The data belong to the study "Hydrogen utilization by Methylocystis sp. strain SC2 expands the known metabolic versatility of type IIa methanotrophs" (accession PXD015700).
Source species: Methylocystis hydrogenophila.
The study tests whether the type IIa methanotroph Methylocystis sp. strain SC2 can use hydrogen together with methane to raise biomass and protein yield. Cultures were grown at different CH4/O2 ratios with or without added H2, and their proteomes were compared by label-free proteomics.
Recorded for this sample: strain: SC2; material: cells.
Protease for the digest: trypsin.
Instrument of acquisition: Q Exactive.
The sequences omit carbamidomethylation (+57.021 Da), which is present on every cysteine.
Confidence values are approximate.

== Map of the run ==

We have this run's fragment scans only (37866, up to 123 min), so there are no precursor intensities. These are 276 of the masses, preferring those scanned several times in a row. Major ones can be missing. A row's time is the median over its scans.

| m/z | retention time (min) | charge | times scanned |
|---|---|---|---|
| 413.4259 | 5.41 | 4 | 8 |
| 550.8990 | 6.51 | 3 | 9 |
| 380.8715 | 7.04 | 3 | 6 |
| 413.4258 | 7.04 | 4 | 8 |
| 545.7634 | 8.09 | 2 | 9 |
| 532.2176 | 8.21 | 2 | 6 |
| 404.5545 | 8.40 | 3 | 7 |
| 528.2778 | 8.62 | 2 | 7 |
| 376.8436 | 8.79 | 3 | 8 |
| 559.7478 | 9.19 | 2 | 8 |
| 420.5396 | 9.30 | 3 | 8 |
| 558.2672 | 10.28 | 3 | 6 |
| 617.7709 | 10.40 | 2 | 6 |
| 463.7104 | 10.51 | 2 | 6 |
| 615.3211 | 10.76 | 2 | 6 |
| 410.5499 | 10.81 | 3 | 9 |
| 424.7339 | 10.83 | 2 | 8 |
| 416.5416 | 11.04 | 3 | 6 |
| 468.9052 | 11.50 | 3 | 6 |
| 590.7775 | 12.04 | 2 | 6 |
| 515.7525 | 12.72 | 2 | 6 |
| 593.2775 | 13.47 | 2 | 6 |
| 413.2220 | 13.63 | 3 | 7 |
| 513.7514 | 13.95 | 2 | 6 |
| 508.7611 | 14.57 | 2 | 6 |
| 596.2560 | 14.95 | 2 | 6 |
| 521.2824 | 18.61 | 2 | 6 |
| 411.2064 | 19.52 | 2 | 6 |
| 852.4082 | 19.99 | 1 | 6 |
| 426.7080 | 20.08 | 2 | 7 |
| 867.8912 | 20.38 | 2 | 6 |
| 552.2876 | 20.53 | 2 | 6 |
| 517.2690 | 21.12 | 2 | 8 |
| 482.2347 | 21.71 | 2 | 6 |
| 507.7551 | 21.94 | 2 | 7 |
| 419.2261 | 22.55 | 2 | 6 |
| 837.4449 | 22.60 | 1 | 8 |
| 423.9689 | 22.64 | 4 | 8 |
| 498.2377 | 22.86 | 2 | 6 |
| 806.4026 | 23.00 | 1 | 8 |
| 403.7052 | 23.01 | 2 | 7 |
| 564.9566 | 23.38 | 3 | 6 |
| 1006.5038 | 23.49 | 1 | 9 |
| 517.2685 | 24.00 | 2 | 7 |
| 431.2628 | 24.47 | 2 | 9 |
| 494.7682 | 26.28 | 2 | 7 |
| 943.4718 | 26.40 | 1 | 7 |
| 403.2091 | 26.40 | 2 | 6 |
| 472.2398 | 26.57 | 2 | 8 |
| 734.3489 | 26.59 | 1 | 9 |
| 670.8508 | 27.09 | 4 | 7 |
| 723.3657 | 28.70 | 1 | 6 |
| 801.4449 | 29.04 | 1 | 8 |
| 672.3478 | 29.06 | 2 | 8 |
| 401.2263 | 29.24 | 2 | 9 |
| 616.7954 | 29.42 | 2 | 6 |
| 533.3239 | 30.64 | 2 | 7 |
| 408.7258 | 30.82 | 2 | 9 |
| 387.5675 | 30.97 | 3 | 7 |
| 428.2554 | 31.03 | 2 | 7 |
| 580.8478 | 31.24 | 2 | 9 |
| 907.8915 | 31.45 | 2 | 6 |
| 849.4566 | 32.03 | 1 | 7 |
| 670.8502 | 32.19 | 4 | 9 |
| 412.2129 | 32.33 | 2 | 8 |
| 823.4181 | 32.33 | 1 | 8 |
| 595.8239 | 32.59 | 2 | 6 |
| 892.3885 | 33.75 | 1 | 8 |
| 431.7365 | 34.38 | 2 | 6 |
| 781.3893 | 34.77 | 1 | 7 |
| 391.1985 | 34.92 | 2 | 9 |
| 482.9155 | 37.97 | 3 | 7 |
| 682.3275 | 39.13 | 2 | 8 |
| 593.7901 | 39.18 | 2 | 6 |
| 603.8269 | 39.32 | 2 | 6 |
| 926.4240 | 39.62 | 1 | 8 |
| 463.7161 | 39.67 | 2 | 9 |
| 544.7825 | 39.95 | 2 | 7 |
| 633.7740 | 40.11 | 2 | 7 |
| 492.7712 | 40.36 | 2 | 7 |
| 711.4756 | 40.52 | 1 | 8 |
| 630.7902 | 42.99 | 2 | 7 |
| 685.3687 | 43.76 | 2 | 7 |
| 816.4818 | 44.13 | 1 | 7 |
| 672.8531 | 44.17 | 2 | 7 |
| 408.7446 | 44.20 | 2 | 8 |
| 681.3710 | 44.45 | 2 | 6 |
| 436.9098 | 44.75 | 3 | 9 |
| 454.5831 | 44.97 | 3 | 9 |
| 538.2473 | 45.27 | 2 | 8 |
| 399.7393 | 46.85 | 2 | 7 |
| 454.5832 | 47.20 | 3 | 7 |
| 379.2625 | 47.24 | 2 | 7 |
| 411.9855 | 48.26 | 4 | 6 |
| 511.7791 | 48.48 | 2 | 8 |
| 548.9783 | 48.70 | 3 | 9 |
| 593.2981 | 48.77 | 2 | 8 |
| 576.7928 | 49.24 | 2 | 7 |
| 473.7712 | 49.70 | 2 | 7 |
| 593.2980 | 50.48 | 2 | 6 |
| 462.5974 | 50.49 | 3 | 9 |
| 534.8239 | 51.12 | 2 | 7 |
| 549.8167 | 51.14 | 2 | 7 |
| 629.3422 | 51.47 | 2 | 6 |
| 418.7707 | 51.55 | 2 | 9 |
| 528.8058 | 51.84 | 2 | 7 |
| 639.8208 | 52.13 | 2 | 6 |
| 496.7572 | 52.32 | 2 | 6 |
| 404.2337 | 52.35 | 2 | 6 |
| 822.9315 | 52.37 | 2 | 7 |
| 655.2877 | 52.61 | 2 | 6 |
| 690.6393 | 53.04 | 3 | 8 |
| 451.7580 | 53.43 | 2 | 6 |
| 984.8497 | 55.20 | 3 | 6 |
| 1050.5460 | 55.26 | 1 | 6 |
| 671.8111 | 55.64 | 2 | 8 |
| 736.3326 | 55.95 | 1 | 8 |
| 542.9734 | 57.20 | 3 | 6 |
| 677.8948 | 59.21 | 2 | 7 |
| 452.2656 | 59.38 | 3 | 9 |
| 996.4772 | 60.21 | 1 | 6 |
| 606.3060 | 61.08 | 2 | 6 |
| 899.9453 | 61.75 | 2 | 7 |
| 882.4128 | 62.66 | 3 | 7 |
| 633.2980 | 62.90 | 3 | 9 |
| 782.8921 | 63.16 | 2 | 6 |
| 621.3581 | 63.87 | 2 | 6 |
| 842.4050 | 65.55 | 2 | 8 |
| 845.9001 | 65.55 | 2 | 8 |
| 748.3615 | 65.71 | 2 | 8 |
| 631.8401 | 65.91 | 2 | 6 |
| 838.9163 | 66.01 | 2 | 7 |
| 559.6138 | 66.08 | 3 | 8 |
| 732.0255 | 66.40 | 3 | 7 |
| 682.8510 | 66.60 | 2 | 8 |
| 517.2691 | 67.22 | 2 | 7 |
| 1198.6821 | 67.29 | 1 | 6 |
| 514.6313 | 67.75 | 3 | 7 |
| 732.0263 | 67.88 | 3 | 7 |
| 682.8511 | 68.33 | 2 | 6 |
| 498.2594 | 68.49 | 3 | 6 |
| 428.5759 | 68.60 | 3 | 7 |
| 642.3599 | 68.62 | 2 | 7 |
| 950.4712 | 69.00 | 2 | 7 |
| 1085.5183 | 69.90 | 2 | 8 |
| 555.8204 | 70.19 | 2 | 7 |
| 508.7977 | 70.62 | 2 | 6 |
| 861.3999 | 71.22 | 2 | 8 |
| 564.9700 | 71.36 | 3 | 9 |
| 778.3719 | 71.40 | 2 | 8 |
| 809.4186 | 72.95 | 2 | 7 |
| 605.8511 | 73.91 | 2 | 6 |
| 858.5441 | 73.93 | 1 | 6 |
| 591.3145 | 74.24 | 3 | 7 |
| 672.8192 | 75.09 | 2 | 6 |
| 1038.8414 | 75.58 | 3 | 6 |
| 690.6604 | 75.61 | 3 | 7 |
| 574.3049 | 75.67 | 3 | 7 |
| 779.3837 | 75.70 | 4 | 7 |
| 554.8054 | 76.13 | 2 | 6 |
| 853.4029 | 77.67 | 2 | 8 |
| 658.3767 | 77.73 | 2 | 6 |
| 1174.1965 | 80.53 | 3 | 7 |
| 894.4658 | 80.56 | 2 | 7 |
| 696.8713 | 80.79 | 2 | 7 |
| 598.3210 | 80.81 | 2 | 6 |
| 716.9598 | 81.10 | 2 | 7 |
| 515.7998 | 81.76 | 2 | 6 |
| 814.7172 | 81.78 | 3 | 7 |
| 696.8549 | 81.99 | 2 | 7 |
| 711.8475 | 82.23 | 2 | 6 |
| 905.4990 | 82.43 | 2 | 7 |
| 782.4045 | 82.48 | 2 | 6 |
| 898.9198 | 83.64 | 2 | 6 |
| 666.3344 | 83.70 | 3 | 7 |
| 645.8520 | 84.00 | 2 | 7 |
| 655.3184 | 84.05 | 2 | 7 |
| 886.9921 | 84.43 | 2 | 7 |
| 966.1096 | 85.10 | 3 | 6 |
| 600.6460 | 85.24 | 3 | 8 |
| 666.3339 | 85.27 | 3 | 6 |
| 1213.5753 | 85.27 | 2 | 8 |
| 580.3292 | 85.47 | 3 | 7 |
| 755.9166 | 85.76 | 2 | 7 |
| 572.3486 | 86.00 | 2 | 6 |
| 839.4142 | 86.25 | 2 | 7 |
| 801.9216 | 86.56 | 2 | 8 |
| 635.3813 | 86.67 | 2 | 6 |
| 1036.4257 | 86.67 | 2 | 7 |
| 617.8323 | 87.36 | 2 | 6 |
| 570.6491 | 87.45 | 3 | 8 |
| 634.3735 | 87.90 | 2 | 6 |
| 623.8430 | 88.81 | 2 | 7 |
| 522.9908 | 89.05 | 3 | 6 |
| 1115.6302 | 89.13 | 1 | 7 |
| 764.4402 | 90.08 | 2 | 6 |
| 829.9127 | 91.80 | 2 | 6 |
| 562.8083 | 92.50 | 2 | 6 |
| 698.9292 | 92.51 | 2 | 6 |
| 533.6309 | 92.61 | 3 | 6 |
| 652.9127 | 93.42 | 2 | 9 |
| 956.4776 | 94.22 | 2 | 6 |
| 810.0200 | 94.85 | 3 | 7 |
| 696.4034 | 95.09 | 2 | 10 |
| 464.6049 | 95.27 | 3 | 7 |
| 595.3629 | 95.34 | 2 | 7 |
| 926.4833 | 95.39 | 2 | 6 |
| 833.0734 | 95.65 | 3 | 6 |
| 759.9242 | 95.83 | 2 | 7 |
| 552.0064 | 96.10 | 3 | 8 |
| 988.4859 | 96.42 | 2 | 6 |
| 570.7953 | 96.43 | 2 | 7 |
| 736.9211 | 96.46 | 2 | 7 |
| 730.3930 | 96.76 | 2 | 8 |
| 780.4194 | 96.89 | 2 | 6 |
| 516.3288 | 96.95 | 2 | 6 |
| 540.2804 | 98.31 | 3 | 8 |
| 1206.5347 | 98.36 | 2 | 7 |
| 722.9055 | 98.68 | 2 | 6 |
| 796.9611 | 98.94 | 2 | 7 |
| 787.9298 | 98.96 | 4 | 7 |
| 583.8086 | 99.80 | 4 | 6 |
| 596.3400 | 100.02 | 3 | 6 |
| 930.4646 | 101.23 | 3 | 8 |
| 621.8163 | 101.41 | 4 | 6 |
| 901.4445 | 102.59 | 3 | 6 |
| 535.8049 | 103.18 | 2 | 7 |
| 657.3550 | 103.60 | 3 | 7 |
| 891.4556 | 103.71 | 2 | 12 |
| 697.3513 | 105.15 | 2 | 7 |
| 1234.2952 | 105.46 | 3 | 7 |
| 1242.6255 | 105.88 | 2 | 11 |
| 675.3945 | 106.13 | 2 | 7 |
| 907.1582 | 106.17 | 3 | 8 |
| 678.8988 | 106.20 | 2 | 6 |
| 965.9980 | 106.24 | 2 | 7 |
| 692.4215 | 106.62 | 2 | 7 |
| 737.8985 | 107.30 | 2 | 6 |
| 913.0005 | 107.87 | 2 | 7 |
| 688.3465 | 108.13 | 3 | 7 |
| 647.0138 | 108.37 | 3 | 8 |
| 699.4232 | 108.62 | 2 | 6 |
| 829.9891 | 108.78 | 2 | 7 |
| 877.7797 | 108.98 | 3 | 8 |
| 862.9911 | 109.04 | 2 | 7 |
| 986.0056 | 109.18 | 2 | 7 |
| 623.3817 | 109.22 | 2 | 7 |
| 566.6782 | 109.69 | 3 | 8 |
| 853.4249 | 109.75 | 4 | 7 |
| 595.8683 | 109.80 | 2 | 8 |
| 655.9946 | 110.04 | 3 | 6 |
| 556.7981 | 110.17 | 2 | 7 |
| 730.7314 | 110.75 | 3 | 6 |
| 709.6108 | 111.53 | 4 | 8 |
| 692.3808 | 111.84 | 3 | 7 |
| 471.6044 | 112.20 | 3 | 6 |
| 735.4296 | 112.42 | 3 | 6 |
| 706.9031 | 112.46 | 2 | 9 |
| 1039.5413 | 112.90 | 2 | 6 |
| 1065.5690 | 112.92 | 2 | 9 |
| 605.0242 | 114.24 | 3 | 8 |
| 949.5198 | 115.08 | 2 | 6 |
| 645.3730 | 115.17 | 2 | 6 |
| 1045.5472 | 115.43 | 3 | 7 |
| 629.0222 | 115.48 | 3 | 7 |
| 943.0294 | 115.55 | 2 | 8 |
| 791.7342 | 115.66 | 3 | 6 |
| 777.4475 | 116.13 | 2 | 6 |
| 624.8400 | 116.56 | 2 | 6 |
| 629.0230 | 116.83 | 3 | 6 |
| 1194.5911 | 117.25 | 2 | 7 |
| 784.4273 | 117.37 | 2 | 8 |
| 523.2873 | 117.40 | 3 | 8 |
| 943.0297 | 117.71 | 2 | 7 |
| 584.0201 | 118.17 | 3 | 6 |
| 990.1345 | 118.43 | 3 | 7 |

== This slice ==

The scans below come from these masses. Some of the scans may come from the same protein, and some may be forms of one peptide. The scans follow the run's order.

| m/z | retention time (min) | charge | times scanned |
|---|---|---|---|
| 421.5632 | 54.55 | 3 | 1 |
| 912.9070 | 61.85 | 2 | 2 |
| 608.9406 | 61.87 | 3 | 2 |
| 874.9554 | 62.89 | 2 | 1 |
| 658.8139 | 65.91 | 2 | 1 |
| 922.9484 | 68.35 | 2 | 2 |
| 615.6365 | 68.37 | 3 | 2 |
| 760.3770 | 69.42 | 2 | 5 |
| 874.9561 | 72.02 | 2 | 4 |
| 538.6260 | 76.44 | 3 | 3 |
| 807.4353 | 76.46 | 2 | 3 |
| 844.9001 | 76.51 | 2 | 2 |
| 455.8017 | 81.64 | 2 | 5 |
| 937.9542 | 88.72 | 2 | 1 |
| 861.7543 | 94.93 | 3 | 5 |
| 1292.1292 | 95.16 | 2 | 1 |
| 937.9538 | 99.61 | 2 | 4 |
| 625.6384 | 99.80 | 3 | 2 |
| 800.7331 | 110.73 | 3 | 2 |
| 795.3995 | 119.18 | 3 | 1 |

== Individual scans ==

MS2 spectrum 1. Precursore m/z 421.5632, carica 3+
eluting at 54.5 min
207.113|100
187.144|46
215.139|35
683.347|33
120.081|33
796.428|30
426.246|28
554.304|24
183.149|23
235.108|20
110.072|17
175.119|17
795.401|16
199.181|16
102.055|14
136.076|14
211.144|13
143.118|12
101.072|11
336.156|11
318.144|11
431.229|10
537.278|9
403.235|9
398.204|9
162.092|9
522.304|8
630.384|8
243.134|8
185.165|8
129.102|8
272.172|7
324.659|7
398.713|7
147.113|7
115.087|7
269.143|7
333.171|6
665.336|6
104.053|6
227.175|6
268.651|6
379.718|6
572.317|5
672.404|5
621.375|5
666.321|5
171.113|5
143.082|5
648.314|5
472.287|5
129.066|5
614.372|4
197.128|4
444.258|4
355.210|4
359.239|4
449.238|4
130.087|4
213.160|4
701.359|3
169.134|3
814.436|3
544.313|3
Peak assignments:
immonium Q	101.072
immonium E	102.055
immonium F	120.081
y1	175.119
internal TL-CO	187.144
internal TL-H2O	197.128
internal LI-CO	199.181
a2	207.113
internal TL	215.139
internal LI	227.175
b2	235.108
internal IE	243.134
y2	272.172
b3-H2O	318.144
b3	336.156
y3-H2O	355.210
internal QATP	398.204
y4-H2O	426.246
b4-H2O	431.229
y4	444.258
b4	449.238
b5-H2O	544.313
y5-H2O	554.304
y5	572.317
y6-H2O	683.347
y6	701.359
y7-H2O	796.428
y7	814.436
Call: SFTLIEQATPR
Conf.: 0.99
Protein: CoA ester lyase (EHO51_12185, A0A3G8M6D8, Methylocystis rosea)

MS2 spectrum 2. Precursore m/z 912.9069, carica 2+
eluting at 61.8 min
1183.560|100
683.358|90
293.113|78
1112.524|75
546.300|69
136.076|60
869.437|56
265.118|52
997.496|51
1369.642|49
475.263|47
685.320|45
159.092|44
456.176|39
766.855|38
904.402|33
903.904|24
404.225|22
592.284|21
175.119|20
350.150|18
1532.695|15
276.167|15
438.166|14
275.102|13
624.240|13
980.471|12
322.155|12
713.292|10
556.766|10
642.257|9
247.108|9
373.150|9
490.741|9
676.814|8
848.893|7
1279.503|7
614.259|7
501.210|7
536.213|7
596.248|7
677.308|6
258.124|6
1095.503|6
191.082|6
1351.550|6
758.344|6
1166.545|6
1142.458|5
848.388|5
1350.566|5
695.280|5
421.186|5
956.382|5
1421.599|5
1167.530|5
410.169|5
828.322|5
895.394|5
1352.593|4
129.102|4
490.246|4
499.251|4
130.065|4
Peak assignments:
immonium Y	136.076
immonium W	159.092
y1	175.119
internal WA	258.124
a2	265.118
b2-H2O	275.102
y2	276.167
b2	293.113
internal YW-CO	322.155
internal YW	350.150
internal WAD	373.150
y3	404.225
internal YWA	421.186
b3-H2O	438.166
b3	456.176
y4	475.263
y8-H2O 2+	490.246
y8-NH3 2+	490.741
y8 2+	499.251
internal WADQ	501.210
internal YWAD	536.213
y5	546.300
y9 2+	556.766
y10 2+	592.284
a4	614.259
b4-H2O	624.240
b4	642.257
y11-NH3 2+	676.814
y6	683.358
y11 2+	685.320
b5-H2O	695.280
b5	713.292
y12-NH3 2+	758.344
y12 2+	766.855
b6	828.322
y13 2+	848.388
y13 2+ isotope	848.893
y7	869.437
precursor-H2O 2+	903.904
precursor-NH3 2+	904.402
b7	956.382
y8-NH3	980.471
y8	997.496
y9-NH3	1095.503
y9	1112.524
b8	1142.458
y10	1183.560
b10	1350.566
y11	1369.642
b11	1421.599
y12	1532.695
Call: EYYWADQWHAAQTR
Conf.: 0.99
Protein: CoA ester lyase (EHO51_12185, A0A3G8M6D8, Methylocystis rosea)

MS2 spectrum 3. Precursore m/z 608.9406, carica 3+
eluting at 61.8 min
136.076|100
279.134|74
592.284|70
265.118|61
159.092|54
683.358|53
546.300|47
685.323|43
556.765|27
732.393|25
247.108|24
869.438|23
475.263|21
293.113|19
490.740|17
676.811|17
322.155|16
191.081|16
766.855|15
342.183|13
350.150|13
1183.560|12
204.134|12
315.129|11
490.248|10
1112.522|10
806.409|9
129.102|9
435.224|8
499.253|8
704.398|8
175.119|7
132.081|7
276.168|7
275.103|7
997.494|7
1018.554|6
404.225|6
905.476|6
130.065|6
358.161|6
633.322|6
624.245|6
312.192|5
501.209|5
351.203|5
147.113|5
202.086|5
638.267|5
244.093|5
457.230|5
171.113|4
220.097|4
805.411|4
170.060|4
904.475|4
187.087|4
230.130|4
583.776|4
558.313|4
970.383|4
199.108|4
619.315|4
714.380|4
Same neutral mass as scan 2, in a different charge state and at about the same time. Recurring here: that scan's y8, y8 2+, y9, y9 2+, y10, y10 2+, y11 2+ and y12 2+.
Peak assignments:
immonium Y	136.076
immonium W	159.092
y1	175.119
internal DQ	244.093
a2	265.118
b2-H2O	275.103
y2	276.168
b2	293.113
internal ADQ	315.129
internal YW-CO	322.155
y6 2+	342.183
internal YW	350.150
y3	404.225
y7 2+	435.224
y4	475.263
y8-H2O 2+	490.248
y8-NH3 2+	490.740
y8 2+	499.253
internal WADQ	501.209
y5	546.300
y9 2+	556.765
y10-NH3 2+	583.776
y10 2+	592.284
b4-H2O	624.245
y11-NH3 2+	676.811
y6	683.358
y11 2+	685.323
y12 2+	766.855
y7	869.438
y8	997.494
y9	1112.522
y10	1183.560
Call: EYYWADQWHAAQTR
Conf.: 0.99
Protein: CoA ester lyase (EHO51_12185, A0A3G8M6D8, Methylocystis rosea)

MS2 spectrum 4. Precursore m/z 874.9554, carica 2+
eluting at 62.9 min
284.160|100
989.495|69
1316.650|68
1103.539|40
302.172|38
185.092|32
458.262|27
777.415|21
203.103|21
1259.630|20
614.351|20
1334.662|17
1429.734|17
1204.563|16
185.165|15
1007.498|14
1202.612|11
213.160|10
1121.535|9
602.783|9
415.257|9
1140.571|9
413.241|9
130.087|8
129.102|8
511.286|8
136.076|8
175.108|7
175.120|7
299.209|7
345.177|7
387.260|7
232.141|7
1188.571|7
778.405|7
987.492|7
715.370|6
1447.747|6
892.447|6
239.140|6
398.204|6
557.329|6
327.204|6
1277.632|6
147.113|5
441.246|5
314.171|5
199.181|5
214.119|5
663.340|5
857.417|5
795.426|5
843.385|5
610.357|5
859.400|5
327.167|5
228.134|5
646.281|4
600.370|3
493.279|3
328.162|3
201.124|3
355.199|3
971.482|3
Peak assignments:
y1-H2O	129.102
y1-NH3	130.087
immonium Y	136.076
y1	147.113
a2	175.108
b2-H2O	185.092
internal VI-CO	185.165
internal TV	201.124
b2	203.103
internal VI	213.160
internal VN	214.119
internal IGG	228.134
b3-H2O	284.160
b3	302.172
internal VIGG	327.204
internal GGVN	328.162
y3-H2O	345.177
a4	387.260
b4	415.257
y4-H2O	458.262
b6-H2O	511.286
y5-H2O	557.329
b7-H2O	610.357
y6-H2O	614.351
y14-H2O 2+	715.370
y7-H2O	777.415
y7-NH3	778.405
y7	795.426
y8-H2O	892.447
y9-H2O	989.495
y9	1007.498
y10-H2O	1103.539
y11-H2O	1202.612
y12-H2O	1259.630
y12	1277.632
y13-H2O	1316.650
y13	1334.662
y14-H2O	1429.734
y14	1447.747
Call: TTVIGGVNPDYGVLTDK
Conf.: 0.99
Protein: CoA ester lyase (EHO51_12185, A0A3G8M6D8, Methylocystis rosea)

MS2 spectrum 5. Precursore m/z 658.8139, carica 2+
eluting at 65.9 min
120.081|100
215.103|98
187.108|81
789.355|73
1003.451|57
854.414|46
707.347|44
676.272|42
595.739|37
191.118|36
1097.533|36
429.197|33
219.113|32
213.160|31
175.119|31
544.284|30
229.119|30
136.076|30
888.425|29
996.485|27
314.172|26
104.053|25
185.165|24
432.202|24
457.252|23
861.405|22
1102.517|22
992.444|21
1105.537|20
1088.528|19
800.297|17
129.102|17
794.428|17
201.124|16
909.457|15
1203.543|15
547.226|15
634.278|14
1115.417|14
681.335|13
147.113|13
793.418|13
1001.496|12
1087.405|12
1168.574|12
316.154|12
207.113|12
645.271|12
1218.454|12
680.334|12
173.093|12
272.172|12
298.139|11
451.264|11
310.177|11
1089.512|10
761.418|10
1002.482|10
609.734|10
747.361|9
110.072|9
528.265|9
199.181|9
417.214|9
Peak assignments:
y1	175.119
a2	187.108
b2	215.103
y2	272.172
b3	314.172
b4	429.197
y3	432.202
b5	528.265
y4	547.226
y5	676.272
y6	789.355
y7	888.425
y8	1003.451
y9	1102.517
Call: DVVDVLEN[+0.9840]CPR
Conf.: 0.99
Protein: CoA ester lyase (EHO51_12185, A0A3G8M6D8, Methylocystis rosea)

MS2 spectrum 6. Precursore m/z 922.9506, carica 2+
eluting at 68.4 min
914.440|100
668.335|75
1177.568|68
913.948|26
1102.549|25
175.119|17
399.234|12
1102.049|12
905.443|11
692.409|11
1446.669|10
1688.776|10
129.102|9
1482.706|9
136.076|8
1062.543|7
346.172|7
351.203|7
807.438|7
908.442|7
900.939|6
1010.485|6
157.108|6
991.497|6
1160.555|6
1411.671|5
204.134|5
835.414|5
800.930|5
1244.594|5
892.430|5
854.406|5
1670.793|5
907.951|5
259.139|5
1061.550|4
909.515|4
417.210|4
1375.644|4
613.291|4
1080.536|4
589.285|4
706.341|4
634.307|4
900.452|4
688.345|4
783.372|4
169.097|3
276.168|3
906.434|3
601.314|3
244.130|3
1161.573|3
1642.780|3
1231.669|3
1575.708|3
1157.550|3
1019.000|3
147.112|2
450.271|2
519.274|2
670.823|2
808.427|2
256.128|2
Peak assignments:
immonium Y	136.076
y1-H2O	157.108
y1	175.119
y2-NH3	259.139
y2	276.168
y3-NH3	346.172
b3	399.234
y4-NH3	417.210
b11 2+	589.285
b5	601.314
y6	668.335
b12 2+	670.823
b6	688.345
b13 2+	706.341
y7	783.372
b7	835.414
y8	854.406
b8	892.430
precursor-H2O 2+	913.948
precursor-NH3 2+	914.440
b9	991.497
y10	1010.485
b10	1062.543
y11	1157.550
b11-NH3	1160.555
b11	1177.568
y12	1244.594
y13	1375.644
b13	1411.671
y14	1446.669
b14	1482.706
y15	1575.708
b16	1670.793
y16	1688.776
Call: RLEAMSFGVADYAASTR
Conf.: 0.99
Protein: CoA ester lyase (EHO51_12185, A0A3G8M6D8, Methylocystis rosea)

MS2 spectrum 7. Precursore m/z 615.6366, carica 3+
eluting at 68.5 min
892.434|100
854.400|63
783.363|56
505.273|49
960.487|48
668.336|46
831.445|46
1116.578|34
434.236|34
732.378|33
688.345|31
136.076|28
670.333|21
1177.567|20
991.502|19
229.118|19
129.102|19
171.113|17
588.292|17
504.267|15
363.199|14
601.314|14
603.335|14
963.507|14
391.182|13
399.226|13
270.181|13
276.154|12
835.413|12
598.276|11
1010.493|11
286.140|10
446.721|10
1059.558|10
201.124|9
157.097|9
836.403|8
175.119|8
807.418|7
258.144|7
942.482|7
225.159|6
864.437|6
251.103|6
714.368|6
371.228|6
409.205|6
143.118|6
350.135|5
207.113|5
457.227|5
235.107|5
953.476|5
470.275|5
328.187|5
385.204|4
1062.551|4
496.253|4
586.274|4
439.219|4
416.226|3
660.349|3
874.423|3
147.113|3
Same neutral mass as scan 6, in a different charge state and at about the same time. Shared peaks include that scan's b8, b9, b11, y1, y6, y7, y8 and y10.
Peak assignments:
internal GV-CO	129.102
immonium Y	136.076
internal GV	157.097
y1	175.119
internal SF-CO	207.113
internal SF	235.107
internal VAD	286.140
internal ADY	350.135
y3	363.199
b7-H2O 2+	409.205
y4-H2O	416.226
y4	434.236
b8 2+	446.721
b4	470.275
b9 2+	496.253
y5	505.273
b5	601.314
a6	660.349
y6	668.336
b6-H2O	670.333
b6	688.345
y7	783.363
a7	807.418
b7	835.413
y8	854.400
a8	864.437
b8-H2O	874.423
b8	892.434
y9	953.476
a9	963.507
b9	991.502
y10	1010.493
b11	1177.567
Call: RLEAMSFGVADYAASTR
Conf.: 0.99
Protein: CoA ester lyase (EHO51_12185, A0A3G8M6D8, Methylocystis rosea)
Likely interfering peptide: LGVEVEVLDEK, 2+, precursor 615.33. Ions: y1 147.113, b2 171.113, b3 270.181, y2 276.154, y3 391.182, b4 399.226, y4 504.267, y5 603.335, y6 732.378, y7 831.445, y8 960.487, y9 1059.558, y10 1116.578

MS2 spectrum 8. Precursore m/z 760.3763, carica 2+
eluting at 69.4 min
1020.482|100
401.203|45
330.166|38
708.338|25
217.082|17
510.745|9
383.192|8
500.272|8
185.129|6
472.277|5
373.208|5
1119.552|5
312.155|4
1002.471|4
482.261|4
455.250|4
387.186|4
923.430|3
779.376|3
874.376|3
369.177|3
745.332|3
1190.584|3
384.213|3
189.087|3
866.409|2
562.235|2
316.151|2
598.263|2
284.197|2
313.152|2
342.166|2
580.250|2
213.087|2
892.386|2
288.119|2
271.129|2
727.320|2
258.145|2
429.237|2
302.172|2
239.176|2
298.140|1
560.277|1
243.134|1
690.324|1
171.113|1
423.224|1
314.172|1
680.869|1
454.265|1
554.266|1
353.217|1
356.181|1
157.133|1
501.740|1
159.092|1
Peak assignments:
internal LA-CO	157.133
internal AV	171.113
internal LA	185.129
a2	189.087
b2	217.082
internal EL	243.134
y2-H2O	258.145
internal LAV	284.197
a3	302.172
b3-H2O	312.155
internal PGSA	313.152
internal ELA	314.172
b3	330.166
a4	373.208
b4-H2O	383.192
b4	401.203
y3	423.224
a5	472.277
b5-H2O	482.261
b5	500.272
y10-H2O 2+	501.740
y10 2+	510.745
y4	554.266
y11 2+	560.277
internal PGMFE	562.235
y6-H2O	690.324
y6	708.338
y7	779.376
y8	866.409
y9	923.430
y10-H2O	1002.471
y10	1020.482
y11	1119.552
y12	1190.584
Call: SELAVPGSAPGMFEK
Conf.: 0.99
Protein: CoA ester lyase (EHO51_12185, A0A3G8M6D8, Methylocystis rosea)

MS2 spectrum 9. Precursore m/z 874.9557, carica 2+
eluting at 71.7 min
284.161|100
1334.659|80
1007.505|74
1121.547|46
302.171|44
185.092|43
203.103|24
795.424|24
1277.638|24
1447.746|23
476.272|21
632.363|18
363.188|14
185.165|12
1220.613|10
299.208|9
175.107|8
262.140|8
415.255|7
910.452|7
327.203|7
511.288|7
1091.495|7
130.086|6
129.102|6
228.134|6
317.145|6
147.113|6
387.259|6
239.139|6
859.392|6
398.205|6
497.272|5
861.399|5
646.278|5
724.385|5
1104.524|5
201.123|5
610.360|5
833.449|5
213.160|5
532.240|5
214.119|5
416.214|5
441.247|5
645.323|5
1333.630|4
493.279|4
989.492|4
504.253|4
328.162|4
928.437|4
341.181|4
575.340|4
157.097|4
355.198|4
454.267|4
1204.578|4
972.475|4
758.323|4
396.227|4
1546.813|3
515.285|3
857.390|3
Same precursor as scan 4, but 9 min later. Recurring here: that scan's b3, b4, y1, y7, y9, y12, y13 and y14.
Peak assignments:
y1-H2O	129.102
y1-NH3	130.086
y1	147.113
internal GV	157.097
a2	175.107
b2-H2O	185.092
internal VI-CO	185.165
internal TV	201.123
b2	203.103
internal VI	213.160
internal VN	214.119
internal IGG	228.134
y2	262.140
b3-H2O	284.161
b3	302.171
internal VIGG	327.203
internal GGVN	328.162
y3	363.188
a4	387.259
b4	415.255
b5-H2O	454.267
y4	476.272
y9 2+	504.253
b6-H2O	511.288
internal PDYGV	532.240
y5	575.340
b7-H2O	610.360
y6	632.363
internal PDYGVL	645.323
y7	795.424
y8	910.452
y9-H2O	989.492
y9	1007.505
y10-NH3	1104.524
y10	1121.547
y11	1220.613
y12	1277.638
y13	1334.659
y14	1447.746
y15	1546.813
Call: TTVIGGVNPDYGVLTDK
Conf.: 0.99
Protein: CoA ester lyase (EHO51_12185, A0A3G8M6D8, Methylocystis rosea)

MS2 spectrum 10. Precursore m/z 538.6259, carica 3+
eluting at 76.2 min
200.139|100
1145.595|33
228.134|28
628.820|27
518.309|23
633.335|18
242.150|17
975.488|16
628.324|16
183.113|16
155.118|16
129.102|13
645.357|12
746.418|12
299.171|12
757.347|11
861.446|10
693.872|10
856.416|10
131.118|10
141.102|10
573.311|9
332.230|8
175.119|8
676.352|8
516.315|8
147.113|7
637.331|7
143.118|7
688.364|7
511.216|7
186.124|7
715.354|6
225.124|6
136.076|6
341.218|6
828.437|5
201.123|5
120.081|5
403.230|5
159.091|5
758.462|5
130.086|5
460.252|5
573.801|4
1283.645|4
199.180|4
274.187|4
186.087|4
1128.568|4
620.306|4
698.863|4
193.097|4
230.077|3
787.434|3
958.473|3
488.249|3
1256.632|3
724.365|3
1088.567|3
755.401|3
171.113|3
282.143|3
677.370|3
Peak assignments:
y1-H2O	129.102
y1-NH3	130.086
internal GL-CO	143.118
y1	147.113
immonium W	159.091
internal GL	171.113
internal QG	186.087
internal GK	186.124
a2	200.139
b2	228.134
internal ND	230.077
internal IQ	242.150
internal IQG	299.171
y3	332.230
b3	341.218
y8 2+	488.249
y4	518.309
y11-H2O 2+	628.324
y11-NH3 2+	628.820
y5	633.335
y11 2+	637.331
y12 2+	693.872
y6	746.418
y7	861.446
y8	975.488
y9	1088.567
y10-NH3	1128.568
y10	1145.595
y11-NH3	1256.632
Call: NIIQGLNDIDWGKK
Conf.: 0.99
Protein: CoA ester lyase (EHO51_12185, A0A3G8M6D8, Methylocystis rosea)

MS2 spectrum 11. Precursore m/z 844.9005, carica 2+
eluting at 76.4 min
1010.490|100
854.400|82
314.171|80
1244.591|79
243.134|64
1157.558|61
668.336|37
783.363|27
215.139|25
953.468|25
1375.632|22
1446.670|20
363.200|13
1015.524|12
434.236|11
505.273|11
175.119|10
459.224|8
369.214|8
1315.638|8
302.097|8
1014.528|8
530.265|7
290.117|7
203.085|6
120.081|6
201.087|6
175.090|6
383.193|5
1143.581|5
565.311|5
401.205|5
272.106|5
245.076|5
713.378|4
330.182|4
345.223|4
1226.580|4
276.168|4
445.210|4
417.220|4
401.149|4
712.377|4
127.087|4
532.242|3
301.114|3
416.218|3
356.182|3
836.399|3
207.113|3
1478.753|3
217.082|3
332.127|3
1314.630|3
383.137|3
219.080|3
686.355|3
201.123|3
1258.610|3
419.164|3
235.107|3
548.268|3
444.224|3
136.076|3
Relative to scan 6, this peptide measures about 156.10 Da lighter. The peaks in common include scan 6's y6, y7, y8, y10, y11, y12, y13 and y14. Shifted by that mass: scan 6's b3 to 243.134 (b2 here), b5 to 445.210 (b4 here), b6 to 532.242 (b5 here).
Peak assignments:
immonium F	120.081
immonium Y	136.076
internal AM-CO	175.090
y1	175.119
internal EA	201.087
internal AM	203.085
internal SF-CO	207.113
a2	215.139
internal MS	219.080
internal SF	235.107
b2	243.134
internal AMS-H2O	272.106
y2	276.168
internal AMS	290.117
b3	314.171
internal EAM	332.127
y3	363.200
a4	417.220
y4	434.236
b4	445.210
y5	505.273
b5	532.242
y6	668.336
y7	783.363
y8	854.400
y9	953.468
y10	1010.490
y11	1157.558
y12-H2O	1226.580
y12	1244.591
y13	1375.632
y14	1446.670
Call: LEAMSFGVADYAASTR
Conf.: 0.99
Protein: CoA ester lyase (EHO51_12185, A0A3G8M6D8, Methylocystis rosea)
Likely interfering peptide: DEGAGDQGIMFGYAVR, 2+, precursor 843.38. Ions: b2 245.076, b3 302.097, y3 345.223, y5 565.311, y6 712.377

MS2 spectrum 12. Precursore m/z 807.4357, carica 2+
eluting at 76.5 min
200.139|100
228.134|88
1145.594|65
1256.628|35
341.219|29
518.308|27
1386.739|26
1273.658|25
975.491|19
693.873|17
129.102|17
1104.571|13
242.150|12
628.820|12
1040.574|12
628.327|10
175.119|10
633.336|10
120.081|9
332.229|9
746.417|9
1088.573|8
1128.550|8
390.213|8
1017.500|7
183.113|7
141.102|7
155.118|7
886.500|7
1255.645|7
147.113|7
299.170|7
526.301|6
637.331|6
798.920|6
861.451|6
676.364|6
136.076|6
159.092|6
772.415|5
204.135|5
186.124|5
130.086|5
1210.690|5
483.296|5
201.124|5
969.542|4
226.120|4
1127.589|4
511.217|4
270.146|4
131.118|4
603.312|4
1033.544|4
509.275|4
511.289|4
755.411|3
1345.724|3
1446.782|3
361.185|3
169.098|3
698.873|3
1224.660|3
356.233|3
Same neutral mass as scan 10, at another charge and at about the same time. Recurring here: that scan's y5, y6, y7, y8, y9, y10, y11 2+ and y12 2+.
Peak assignments:
y1-H2O	129.102
y1-NH3	130.086
y1	147.113
immonium W	159.092
internal GK	186.124
a2	200.139
b2	228.134
internal IQ	242.150
internal IQG	299.170
y3	332.229
b3	341.219
b5-NH3	509.275
y4	518.308
b5	526.301
y11-H2O 2+	628.327
y11-NH3 2+	628.820
y5	633.336
y11 2+	637.331
y12 2+	693.873
y6	746.417
precursor-NH3 2+	798.920
y7	861.451
y8	975.491
y9	1088.573
y10-H2O	1127.589
y10	1145.594
y11-H2O	1255.645
y11-NH3	1256.628
y11	1273.658
y12	1386.739
Call: NIIQGLNDIDWGKK
Conf.: 0.98
Protein: CoA ester lyase (EHO51_12185, A0A3G8M6D8, Methylocystis rosea)

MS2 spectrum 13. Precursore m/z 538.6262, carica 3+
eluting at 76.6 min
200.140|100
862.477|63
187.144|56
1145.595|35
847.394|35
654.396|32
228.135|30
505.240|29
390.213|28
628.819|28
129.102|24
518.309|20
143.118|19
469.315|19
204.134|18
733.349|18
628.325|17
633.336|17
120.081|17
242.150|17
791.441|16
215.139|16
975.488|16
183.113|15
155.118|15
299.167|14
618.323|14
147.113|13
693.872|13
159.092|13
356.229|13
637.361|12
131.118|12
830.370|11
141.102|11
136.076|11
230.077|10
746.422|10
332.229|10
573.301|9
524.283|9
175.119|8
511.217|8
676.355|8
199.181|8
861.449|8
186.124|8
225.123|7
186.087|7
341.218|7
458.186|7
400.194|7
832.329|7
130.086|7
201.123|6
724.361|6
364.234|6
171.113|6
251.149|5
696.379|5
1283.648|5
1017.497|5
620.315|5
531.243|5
Peak assignments:
y1-H2O	129.102
y1-NH3	130.086
y1	147.113
immonium W	159.092
y2-H2O	186.124
y2	204.134
internal NII	341.218
b3	356.229
y3	390.213
internal NDID	458.186
b4	469.315
y4	505.240
y5	618.323
b6-NH3	637.361
b6	654.396
y6	733.349
y7-NH3	830.370
y7	847.394
y9	1017.497
Call: KNIIQGLNDIDWGK
Conf.: 0.70
Alternatives: NIIQGLNDIDWGKK, probability 0.30
Different peptides fit this precursor.
Protein: CoA ester lyase (EHO51_12185, A0A3G8M6D8, Methylocystis rosea), if the peptide is right

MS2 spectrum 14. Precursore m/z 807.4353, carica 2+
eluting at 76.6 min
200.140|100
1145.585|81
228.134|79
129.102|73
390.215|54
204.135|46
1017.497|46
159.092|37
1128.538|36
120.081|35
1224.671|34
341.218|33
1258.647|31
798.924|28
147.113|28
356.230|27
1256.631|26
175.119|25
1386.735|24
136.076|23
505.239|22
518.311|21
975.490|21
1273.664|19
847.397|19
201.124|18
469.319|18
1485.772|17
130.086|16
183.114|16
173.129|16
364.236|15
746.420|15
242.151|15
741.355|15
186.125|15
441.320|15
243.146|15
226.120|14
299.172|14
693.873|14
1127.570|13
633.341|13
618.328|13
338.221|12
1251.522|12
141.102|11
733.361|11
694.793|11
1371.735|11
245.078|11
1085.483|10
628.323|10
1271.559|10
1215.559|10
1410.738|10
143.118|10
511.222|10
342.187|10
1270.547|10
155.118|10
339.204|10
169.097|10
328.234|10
Peak assignments:
y1-H2O	129.102
y1-NH3	130.086
y1	147.113
immonium W	159.092
y2-H2O	186.125
y2	204.135
b2-NH3	226.120
b2	243.146
internal IQG	299.172
a3	328.234
b3-H2O	338.221
b3-NH3	339.204
internal NII	341.218
b3	356.230
y3	390.215
a4	441.320
b4	469.319
y4	505.239
y5	618.328
y6	733.361
precursor-NH3 2+	798.924
y7	847.397
y9	1017.497
y10-H2O	1127.570
y10-NH3	1128.538
b11	1224.671
y11	1258.647
y12	1371.735
b12	1410.738
y13	1485.772
Call: KNIIQGLNDIDWGK
Conf.: 0.99
Protein: CoA ester lyase (EHO51_12185, A0A3G8M6D8, Methylocystis rosea)

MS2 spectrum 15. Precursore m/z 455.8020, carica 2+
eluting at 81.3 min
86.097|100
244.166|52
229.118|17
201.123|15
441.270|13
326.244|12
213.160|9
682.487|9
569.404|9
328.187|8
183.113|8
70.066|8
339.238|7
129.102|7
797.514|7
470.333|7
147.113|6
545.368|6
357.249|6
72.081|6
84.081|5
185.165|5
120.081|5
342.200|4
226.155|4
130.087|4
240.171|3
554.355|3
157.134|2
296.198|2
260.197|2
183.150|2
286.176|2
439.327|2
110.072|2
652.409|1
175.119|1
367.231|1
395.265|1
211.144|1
Peak assignments:
immonium P	70.066
immonium V	72.081
immonium K-NH3	84.081
immonium L/I	86.097
y1-H2O	129.102
y1-NH3	130.087
y1	147.113
internal IP-CO	183.150
internal IV-CO	185.165
a2	201.123
internal IP	211.144
internal IV	213.160
y2-H2O	226.155
b2	229.118
y2	244.166
internal IVL	326.244
internal DIV	328.187
y3-H2O	339.238
b3	342.200
y3	357.249
internal IVLI	439.327
b4	441.270
y4	470.333
b5	554.355
y5	569.404
y6	682.487
y7	797.514
Call: LDIVLIPK
Conf.: 0.99
Protein: CoA ester lyase (EHO51_12185, A0A3G8M6D8, Methylocystis rosea)

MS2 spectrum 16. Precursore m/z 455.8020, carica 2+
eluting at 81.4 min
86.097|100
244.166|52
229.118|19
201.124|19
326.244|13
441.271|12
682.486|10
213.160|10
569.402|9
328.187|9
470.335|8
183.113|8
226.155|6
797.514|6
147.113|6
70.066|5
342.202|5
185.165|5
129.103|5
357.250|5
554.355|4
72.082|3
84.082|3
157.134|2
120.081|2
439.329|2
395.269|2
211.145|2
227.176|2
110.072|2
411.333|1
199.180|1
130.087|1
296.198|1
The same precursor as scan 15 and at about the same time. The peaks in common include that scan's b5, y1, y2, y3, y4, y5, y6 and y7.
Peak assignments:
immonium P	70.066
immonium V	72.082
immonium K-NH3	84.082
immonium L/I	86.097
y1-H2O	129.103
y1-NH3	130.087
y1	147.113
internal IV-CO	185.165
internal LI-CO	199.180
a2	201.124
internal IP	211.145
internal IV	213.160
y2-H2O	226.155
internal LI	227.176
b2	229.118
y2	244.166
internal IVL	326.244
internal DIV	328.187
b3	342.202
y3	357.250
internal IVLI	439.329
b4	441.271
y4	470.335
b5	554.355
y5	569.402
y6	682.486
y7	797.514
Call: LDIVLIPK
Conf.: 0.99
Protein: CoA ester lyase (EHO51_12185, A0A3G8M6D8, Methylocystis rosea)

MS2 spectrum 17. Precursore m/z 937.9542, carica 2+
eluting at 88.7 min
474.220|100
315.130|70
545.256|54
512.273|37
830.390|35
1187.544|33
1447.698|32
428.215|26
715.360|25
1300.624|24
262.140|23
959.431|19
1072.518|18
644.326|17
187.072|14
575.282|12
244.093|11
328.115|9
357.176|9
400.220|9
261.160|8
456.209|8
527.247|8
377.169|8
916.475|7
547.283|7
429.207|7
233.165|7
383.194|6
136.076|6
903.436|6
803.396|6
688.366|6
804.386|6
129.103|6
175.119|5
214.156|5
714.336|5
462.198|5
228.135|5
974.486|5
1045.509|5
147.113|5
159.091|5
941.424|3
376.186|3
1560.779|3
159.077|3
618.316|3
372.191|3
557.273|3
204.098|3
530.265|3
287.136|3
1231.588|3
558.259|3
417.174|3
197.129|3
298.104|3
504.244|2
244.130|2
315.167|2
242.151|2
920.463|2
Peak assignments:
y1-H2O	129.103
y1	147.113
a2	159.077
b2	187.072
internal QI-CO	214.156
internal IF-CO	233.165
internal QI	242.151
internal DQ	244.093
y2-H2O	244.130
internal IF	261.160
y2	262.140
a3	287.136
b3-NH3	298.104
b3	315.130
internal PDD	328.115
internal DQI	357.176
internal FLD	376.186
y3	377.169
internal VAPD	383.194
a4	400.220
b4	428.215
y4-H2O	456.209
y4	474.220
internal DQIF	504.244
y5-H2O	527.247
y5	545.256
b5-H2O	557.273
b5-NH3	558.259
b5	575.282
y6	644.326
b6	688.366
y7	715.360
b7	803.396
y8	830.390
b8	916.475
y9-H2O	941.424
y9	959.431
y10	1072.518
y11	1187.544
b11	1231.588
y12	1300.624
y13	1447.698
y14	1560.779
Call: ADQIFLDLEDAVAPDDK
Conf.: 0.99
Protein: CoA ester lyase (EHO51_12185, A0A3G8M6D8, Methylocystis rosea)

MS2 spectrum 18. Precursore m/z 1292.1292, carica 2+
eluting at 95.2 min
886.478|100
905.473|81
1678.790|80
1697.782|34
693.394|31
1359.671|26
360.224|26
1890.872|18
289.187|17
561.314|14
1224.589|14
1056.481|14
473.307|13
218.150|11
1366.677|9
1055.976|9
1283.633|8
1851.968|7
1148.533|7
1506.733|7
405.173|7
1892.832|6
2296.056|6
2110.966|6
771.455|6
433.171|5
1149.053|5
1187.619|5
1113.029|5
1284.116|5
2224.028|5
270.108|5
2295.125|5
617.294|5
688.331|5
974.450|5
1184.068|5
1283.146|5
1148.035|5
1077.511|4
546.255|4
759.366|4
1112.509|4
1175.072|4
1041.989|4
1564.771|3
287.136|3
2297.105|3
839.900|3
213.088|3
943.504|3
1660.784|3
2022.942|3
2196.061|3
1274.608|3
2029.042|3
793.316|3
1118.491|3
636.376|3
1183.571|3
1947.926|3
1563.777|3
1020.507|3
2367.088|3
Peak assignments:
internal DP	213.088
y2	218.150
internal DGP	270.108
y3	289.187
y4	360.224
internal PDGY	433.171
y5	473.307
internal PDGYI	546.255
b5	561.314
internal PDGYIA	617.294
y6	636.376
y7	693.394
b7	771.455
b16 2+	839.900
b8	886.478
y9	905.473
b9	943.504
b19 2+	974.450
y10	1020.507
b20 2+	1055.976
b20 2+ isotope	1056.481
y11	1077.511
b21 2+	1112.509
b22 2+	1148.035
b22 2+ isotope	1148.533
y23 2+	1175.072
b23 2+	1183.571
b23 2+ isotope	1184.068
b11	1187.619
y12	1224.589
precursor-H2O 2+	1283.146
precursor-NH3 2+	1283.633
b13	1359.671
b14	1506.733
b15	1563.777
b15 isotope	1564.771
b16-H2O	1660.784
b16	1678.790
y17	1697.782
b18	1890.872
y20	2022.942
b20	2110.966
b21	2224.028
Call: AYGLRPIDGPFGDFGDPDGYIAAAK
Conf.: 0.99
Protein: CoA ester lyase (EHO51_12185, A0A3G8M6D8, Methylocystis rosea)

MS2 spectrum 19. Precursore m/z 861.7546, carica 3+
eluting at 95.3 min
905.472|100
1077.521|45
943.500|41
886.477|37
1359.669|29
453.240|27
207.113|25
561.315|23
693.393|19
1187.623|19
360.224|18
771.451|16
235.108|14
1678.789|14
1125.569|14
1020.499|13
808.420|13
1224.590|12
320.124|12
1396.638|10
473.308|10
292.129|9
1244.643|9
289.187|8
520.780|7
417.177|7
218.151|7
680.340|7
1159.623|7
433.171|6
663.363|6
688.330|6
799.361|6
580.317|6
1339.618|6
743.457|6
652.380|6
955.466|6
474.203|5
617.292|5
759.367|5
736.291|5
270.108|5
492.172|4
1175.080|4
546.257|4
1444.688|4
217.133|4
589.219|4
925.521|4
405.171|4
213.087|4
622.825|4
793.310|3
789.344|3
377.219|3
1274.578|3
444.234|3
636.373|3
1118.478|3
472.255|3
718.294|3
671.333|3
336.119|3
Same neutral mass as scan 18, at another charge and at about the same time. Shared peaks include that scan's y5, y6, y7, y9, y10, y11, y12 and y23 2+.
Peak assignments:
a2	207.113
internal DP	213.087
y2	218.151
b2	235.108
internal DGP	270.108
y3	289.187
b3	292.129
internal FGD	320.124
internal DGY	336.119
y4	360.224
internal DGPF	417.177
internal PDGY	433.171
y9-H2O 2+	444.234
y9 2+	453.240
b9 2+	472.255
y5	473.308
b10 2+	520.780
internal PDGYI	546.257
b5	561.315
internal PDGYIA	617.292
b12 2+	622.825
y6	636.373
b13-H2O 2+	671.333
b13 2+	680.340
y7	693.393
a7	743.457
b7	771.451
y8	808.420
b8	886.477
y9	905.472
b9	943.500
y10	1020.499
y11	1077.521
a11	1159.623
y23 2+	1175.080
b11	1187.623
y12	1224.590
b12	1244.643
y13	1339.618
b13	1359.669
y14	1396.638
b16	1678.789
Call: AYGLRPIDGPFGDFGDPDGYIAAAK
Conf.: 0.99
Protein: CoA ester lyase (EHO51_12185, A0A3G8M6D8, Methylocystis rosea)

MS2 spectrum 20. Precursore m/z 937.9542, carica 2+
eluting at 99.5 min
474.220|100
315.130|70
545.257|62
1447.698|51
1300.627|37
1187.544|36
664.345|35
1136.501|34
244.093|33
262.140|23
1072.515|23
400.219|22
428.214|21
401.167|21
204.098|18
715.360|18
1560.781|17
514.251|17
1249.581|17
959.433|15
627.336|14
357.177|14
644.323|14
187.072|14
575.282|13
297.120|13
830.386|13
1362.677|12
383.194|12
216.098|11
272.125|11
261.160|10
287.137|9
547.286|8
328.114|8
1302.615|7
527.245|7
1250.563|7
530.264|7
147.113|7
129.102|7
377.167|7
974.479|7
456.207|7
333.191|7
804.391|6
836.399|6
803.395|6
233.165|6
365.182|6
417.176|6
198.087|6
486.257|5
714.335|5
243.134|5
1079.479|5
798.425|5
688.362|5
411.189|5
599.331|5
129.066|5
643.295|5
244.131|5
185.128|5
Same precursor as scan 17, but 11 min later. Shared peaks include that scan's y7, y8, y9, y10, y11, y12, y13 and y14.
Peak assignments:
y1-H2O	129.102
y1	147.113
b2	187.072
internal DQ-CO	216.098
internal IF-CO	233.165
internal LE	243.134
internal DQ	244.093
y2-H2O	244.131
internal IF	261.160
y2	262.140
a3	287.137
b3-H2O	297.120
b3	315.130
internal PDD	328.114
internal DQI	357.177
y3	377.167
internal VAPD	383.194
a4	400.219
b4-NH3	411.189
b4	428.214
y4-H2O	456.207
y4	474.220
y5-H2O	527.245
y5	545.257
a5	547.286
b5	575.282
y6	644.323
b6	688.362
y7	715.360
b7	803.395
y8	830.386
y9	959.433
y10	1072.515
y11	1187.544
y12	1300.627
y13	1447.698
y14	1560.781
Call: ADQIFLDLEDAVAPDDK
Conf.: 0.99
Protein: CoA ester lyase (EHO51_12185, A0A3G8M6D8, Methylocystis rosea)

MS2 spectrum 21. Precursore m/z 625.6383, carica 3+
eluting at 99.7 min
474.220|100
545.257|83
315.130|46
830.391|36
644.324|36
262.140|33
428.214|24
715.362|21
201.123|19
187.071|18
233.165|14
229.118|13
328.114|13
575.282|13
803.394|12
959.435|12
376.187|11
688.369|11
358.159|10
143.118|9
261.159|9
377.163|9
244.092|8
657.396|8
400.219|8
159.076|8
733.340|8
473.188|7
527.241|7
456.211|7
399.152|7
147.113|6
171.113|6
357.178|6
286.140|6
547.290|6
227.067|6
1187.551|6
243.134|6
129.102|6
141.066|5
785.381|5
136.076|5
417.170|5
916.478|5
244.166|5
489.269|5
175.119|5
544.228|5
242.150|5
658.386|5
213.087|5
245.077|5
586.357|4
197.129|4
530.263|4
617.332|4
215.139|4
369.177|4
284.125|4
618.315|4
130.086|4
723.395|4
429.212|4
Same neutral mass as scan 17, in a different charge state, but 11 min later. The peaks in common include scan 17's y3, y4, y5, y6, y7, y8, y9 and y11.
Peak assignments:
y1-H2O	129.102
y1-NH3	130.086
internal AV-CO	143.118
y1	147.113
a2	159.076
internal AV	171.113
b2	187.071
internal LD-CO	201.123
internal PD	213.087
internal LE-CO	215.139
internal ED-H2O	227.067
internal LD	229.118
internal IF-CO	233.165
internal QI	242.150
internal LE	243.134
internal DQ	244.092
internal ED	245.077
internal IF	261.159
y2	262.140
internal APD	284.125
internal DAV	286.140
b3	315.130
internal PDD	328.114
internal DQI	357.178
internal DLE	358.159
internal FLD	376.187
y3	377.163
internal APDD	399.152
a4	400.219
b4	428.214
y4-H2O	456.211
internal DLED	473.188
y4	474.220
internal IFLD	489.269
y5-H2O	527.241
y5	545.257
a5	547.290
b5	575.282
y6	644.324
b6	688.369
y7	715.362
b7-H2O	785.381
b7	803.394
y8	830.391
b8	916.478
y9	959.435
y11	1187.551
Call: ADQIFLDLEDAVAPDDK
Conf.: 0.99
Protein: CoA ester lyase (EHO51_12185, A0A3G8M6D8, Methylocystis rosea)

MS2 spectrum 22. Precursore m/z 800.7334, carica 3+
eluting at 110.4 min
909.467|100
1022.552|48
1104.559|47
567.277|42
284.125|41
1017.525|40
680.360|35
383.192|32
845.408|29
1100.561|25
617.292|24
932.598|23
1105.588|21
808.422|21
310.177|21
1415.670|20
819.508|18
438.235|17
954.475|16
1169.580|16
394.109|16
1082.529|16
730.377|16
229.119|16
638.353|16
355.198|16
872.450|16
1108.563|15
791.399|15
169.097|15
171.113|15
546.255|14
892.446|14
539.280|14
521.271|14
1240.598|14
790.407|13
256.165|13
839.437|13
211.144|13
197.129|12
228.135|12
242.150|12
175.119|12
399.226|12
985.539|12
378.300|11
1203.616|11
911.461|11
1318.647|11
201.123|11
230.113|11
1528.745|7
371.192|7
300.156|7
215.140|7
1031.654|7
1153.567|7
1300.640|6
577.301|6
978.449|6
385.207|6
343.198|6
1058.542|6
Peak assignments:
internal PA	169.097
internal VP	197.129
internal ID-CO	201.123
internal IT	215.140
internal ID	229.119
internal TQ	230.113
internal QI	242.150
b3	256.165
internal PAD	284.125
internal AID	300.156
y2	310.177
internal ITQ	343.198
internal QIE	371.192
internal VPAD	383.192
internal DMM[+15.9949]	394.109
y3	438.235
b6-H2O	521.271
b6	539.280
internal PADVY	546.255
y4	567.277
internal PADVYA	617.292
b7	638.353
y5	680.360
y6-H2O	790.407
y6-NH3	791.399
y6	808.422
b9	872.450
y7-NH3	892.446
y7	909.467
b10	985.539
y8	1022.552
b11	1100.561
y9-CH4SO	1105.588
y9	1169.580
y10	1300.640
y11	1415.670
y12	1528.745
Call: VGVPADVYAIDMM[+15.9949]ITQIEQYK
Conf.: 0.90
Alternatives: VGVPADVYAIDM[+15.9949]MITQIEQYK, probability 0.10
The doubt is over which residue is modified.
Protein: CoA ester lyase (EHO51_12185, A0A3G8M6D8, Methylocystis rosea)

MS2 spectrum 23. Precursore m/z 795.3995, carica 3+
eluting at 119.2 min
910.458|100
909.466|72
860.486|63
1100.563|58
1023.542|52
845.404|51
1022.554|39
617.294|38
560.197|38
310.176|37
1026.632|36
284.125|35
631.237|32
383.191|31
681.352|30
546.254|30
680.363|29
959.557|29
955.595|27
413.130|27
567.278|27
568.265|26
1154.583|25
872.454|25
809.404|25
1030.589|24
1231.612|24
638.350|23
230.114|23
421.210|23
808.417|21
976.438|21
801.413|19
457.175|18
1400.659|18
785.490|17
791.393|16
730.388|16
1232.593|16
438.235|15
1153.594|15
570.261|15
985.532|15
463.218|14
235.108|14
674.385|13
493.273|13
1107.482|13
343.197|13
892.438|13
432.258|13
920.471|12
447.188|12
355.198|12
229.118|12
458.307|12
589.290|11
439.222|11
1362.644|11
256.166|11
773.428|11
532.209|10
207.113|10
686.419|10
Relative to scan 22, the neutral mass is about 16.00 Da lighter. Shared peaks include scan 22's b11, y2, y3, y4, y5, y6, y7 and y8. Shifted by that mass: scan 22's y9 to 1153.594.
Peak assignments:
b3	256.166
internal PAD	284.125
y2	310.176
internal ITQ	343.197
internal VPAD	383.191
y3-NH3	421.210
y3	438.235
internal YAID	463.218
internal PADVY	546.254
y4	567.278
internal PADVYA	617.294
b7	638.350
y5	680.363
y6-NH3	791.393
b8	801.413
y6	808.417
b9	872.454
y7-NH3	892.438
y7	909.466
b10	985.532
y8	1022.554
b11	1100.563
y9	1153.594
b12	1231.612
b13	1362.644
Call: VGVPADVYAIDMMITQIEQYK
Conf.: 0.99
Protein: CoA ester lyase (EHO51_12185, A0A3G8M6D8, Methylocystis rosea)

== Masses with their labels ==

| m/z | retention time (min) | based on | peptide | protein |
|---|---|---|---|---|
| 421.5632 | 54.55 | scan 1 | SFTLIEQATPR | CoA ester lyase (A0A3G8M6D8) |
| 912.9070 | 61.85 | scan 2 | EYYWADQWHAAQTR | CoA ester lyase (A0A3G8M6D8) |
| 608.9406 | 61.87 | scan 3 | EYYWADQWHAAQTR | CoA ester lyase (A0A3G8M6D8) |
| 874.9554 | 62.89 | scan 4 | TTVIGGVNPDYGVLTDK | CoA ester lyase (A0A3G8M6D8) |
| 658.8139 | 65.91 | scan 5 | DVVDVLEN[+0.9840]CPR | CoA ester lyase (A0A3G8M6D8) |
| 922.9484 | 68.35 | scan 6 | RLEAMSFGVADYAASTR | CoA ester lyase (A0A3G8M6D8) |
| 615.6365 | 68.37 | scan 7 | RLEAMSFGVADYAASTR | CoA ester lyase (A0A3G8M6D8) |
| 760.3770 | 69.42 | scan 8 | SELAVPGSAPGMFEK | CoA ester lyase (A0A3G8M6D8) |
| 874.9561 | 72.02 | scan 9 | TTVIGGVNPDYGVLTDK | CoA ester lyase (A0A3G8M6D8) |
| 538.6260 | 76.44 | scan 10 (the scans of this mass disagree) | NIIQGLNDIDWGKK | CoA ester lyase (A0A3G8M6D8) |
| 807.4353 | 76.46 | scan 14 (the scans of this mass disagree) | KNIIQGLNDIDWGK | CoA ester lyase (A0A3G8M6D8) |
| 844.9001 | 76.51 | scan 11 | LEAMSFGVADYAASTR | CoA ester lyase (A0A3G8M6D8) |
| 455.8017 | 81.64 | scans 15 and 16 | LDIVLIPK | CoA ester lyase (A0A3G8M6D8) |
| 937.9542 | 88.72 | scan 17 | ADQIFLDLEDAVAPDDK | CoA ester lyase (A0A3G8M6D8) |
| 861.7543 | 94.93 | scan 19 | AYGLRPIDGPFGDFGDPDGYIAAAK | CoA ester lyase (A0A3G8M6D8) |
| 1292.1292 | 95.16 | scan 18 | AYGLRPIDGPFGDFGDPDGYIAAAK | CoA ester lyase (A0A3G8M6D8) |
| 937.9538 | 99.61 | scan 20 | ADQIFLDLEDAVAPDDK | CoA ester lyase (A0A3G8M6D8) |
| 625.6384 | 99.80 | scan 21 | ADQIFLDLEDAVAPDDK | CoA ester lyase (A0A3G8M6D8) |
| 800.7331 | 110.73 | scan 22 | VGVPADVYAIDMM[+15.9949]ITQIEQYK (site uncertain) | CoA ester lyase (A0A3G8M6D8) |
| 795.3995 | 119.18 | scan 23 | VGVPADVYAIDMMITQIEQYK | CoA ester lyase (A0A3G8M6D8) |

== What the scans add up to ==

- Scans 1, 2, 3, 4, 5, 6, 7, 8, 9, 10, 11, 12, 14, 15, 16, 17, 18, 19, 20, 21, 22 and 23: 13 peptides of CoA ester lyase (EHO51_12185, A0A3G8M6D8, Methylocystis rosea). These scans cover residues 2-12, 16-30, 36-52, 57-71, 88-127, 157-173, 176-192, 199-212 and 219-243 of its 323 residues. Scan 13 may belong here too.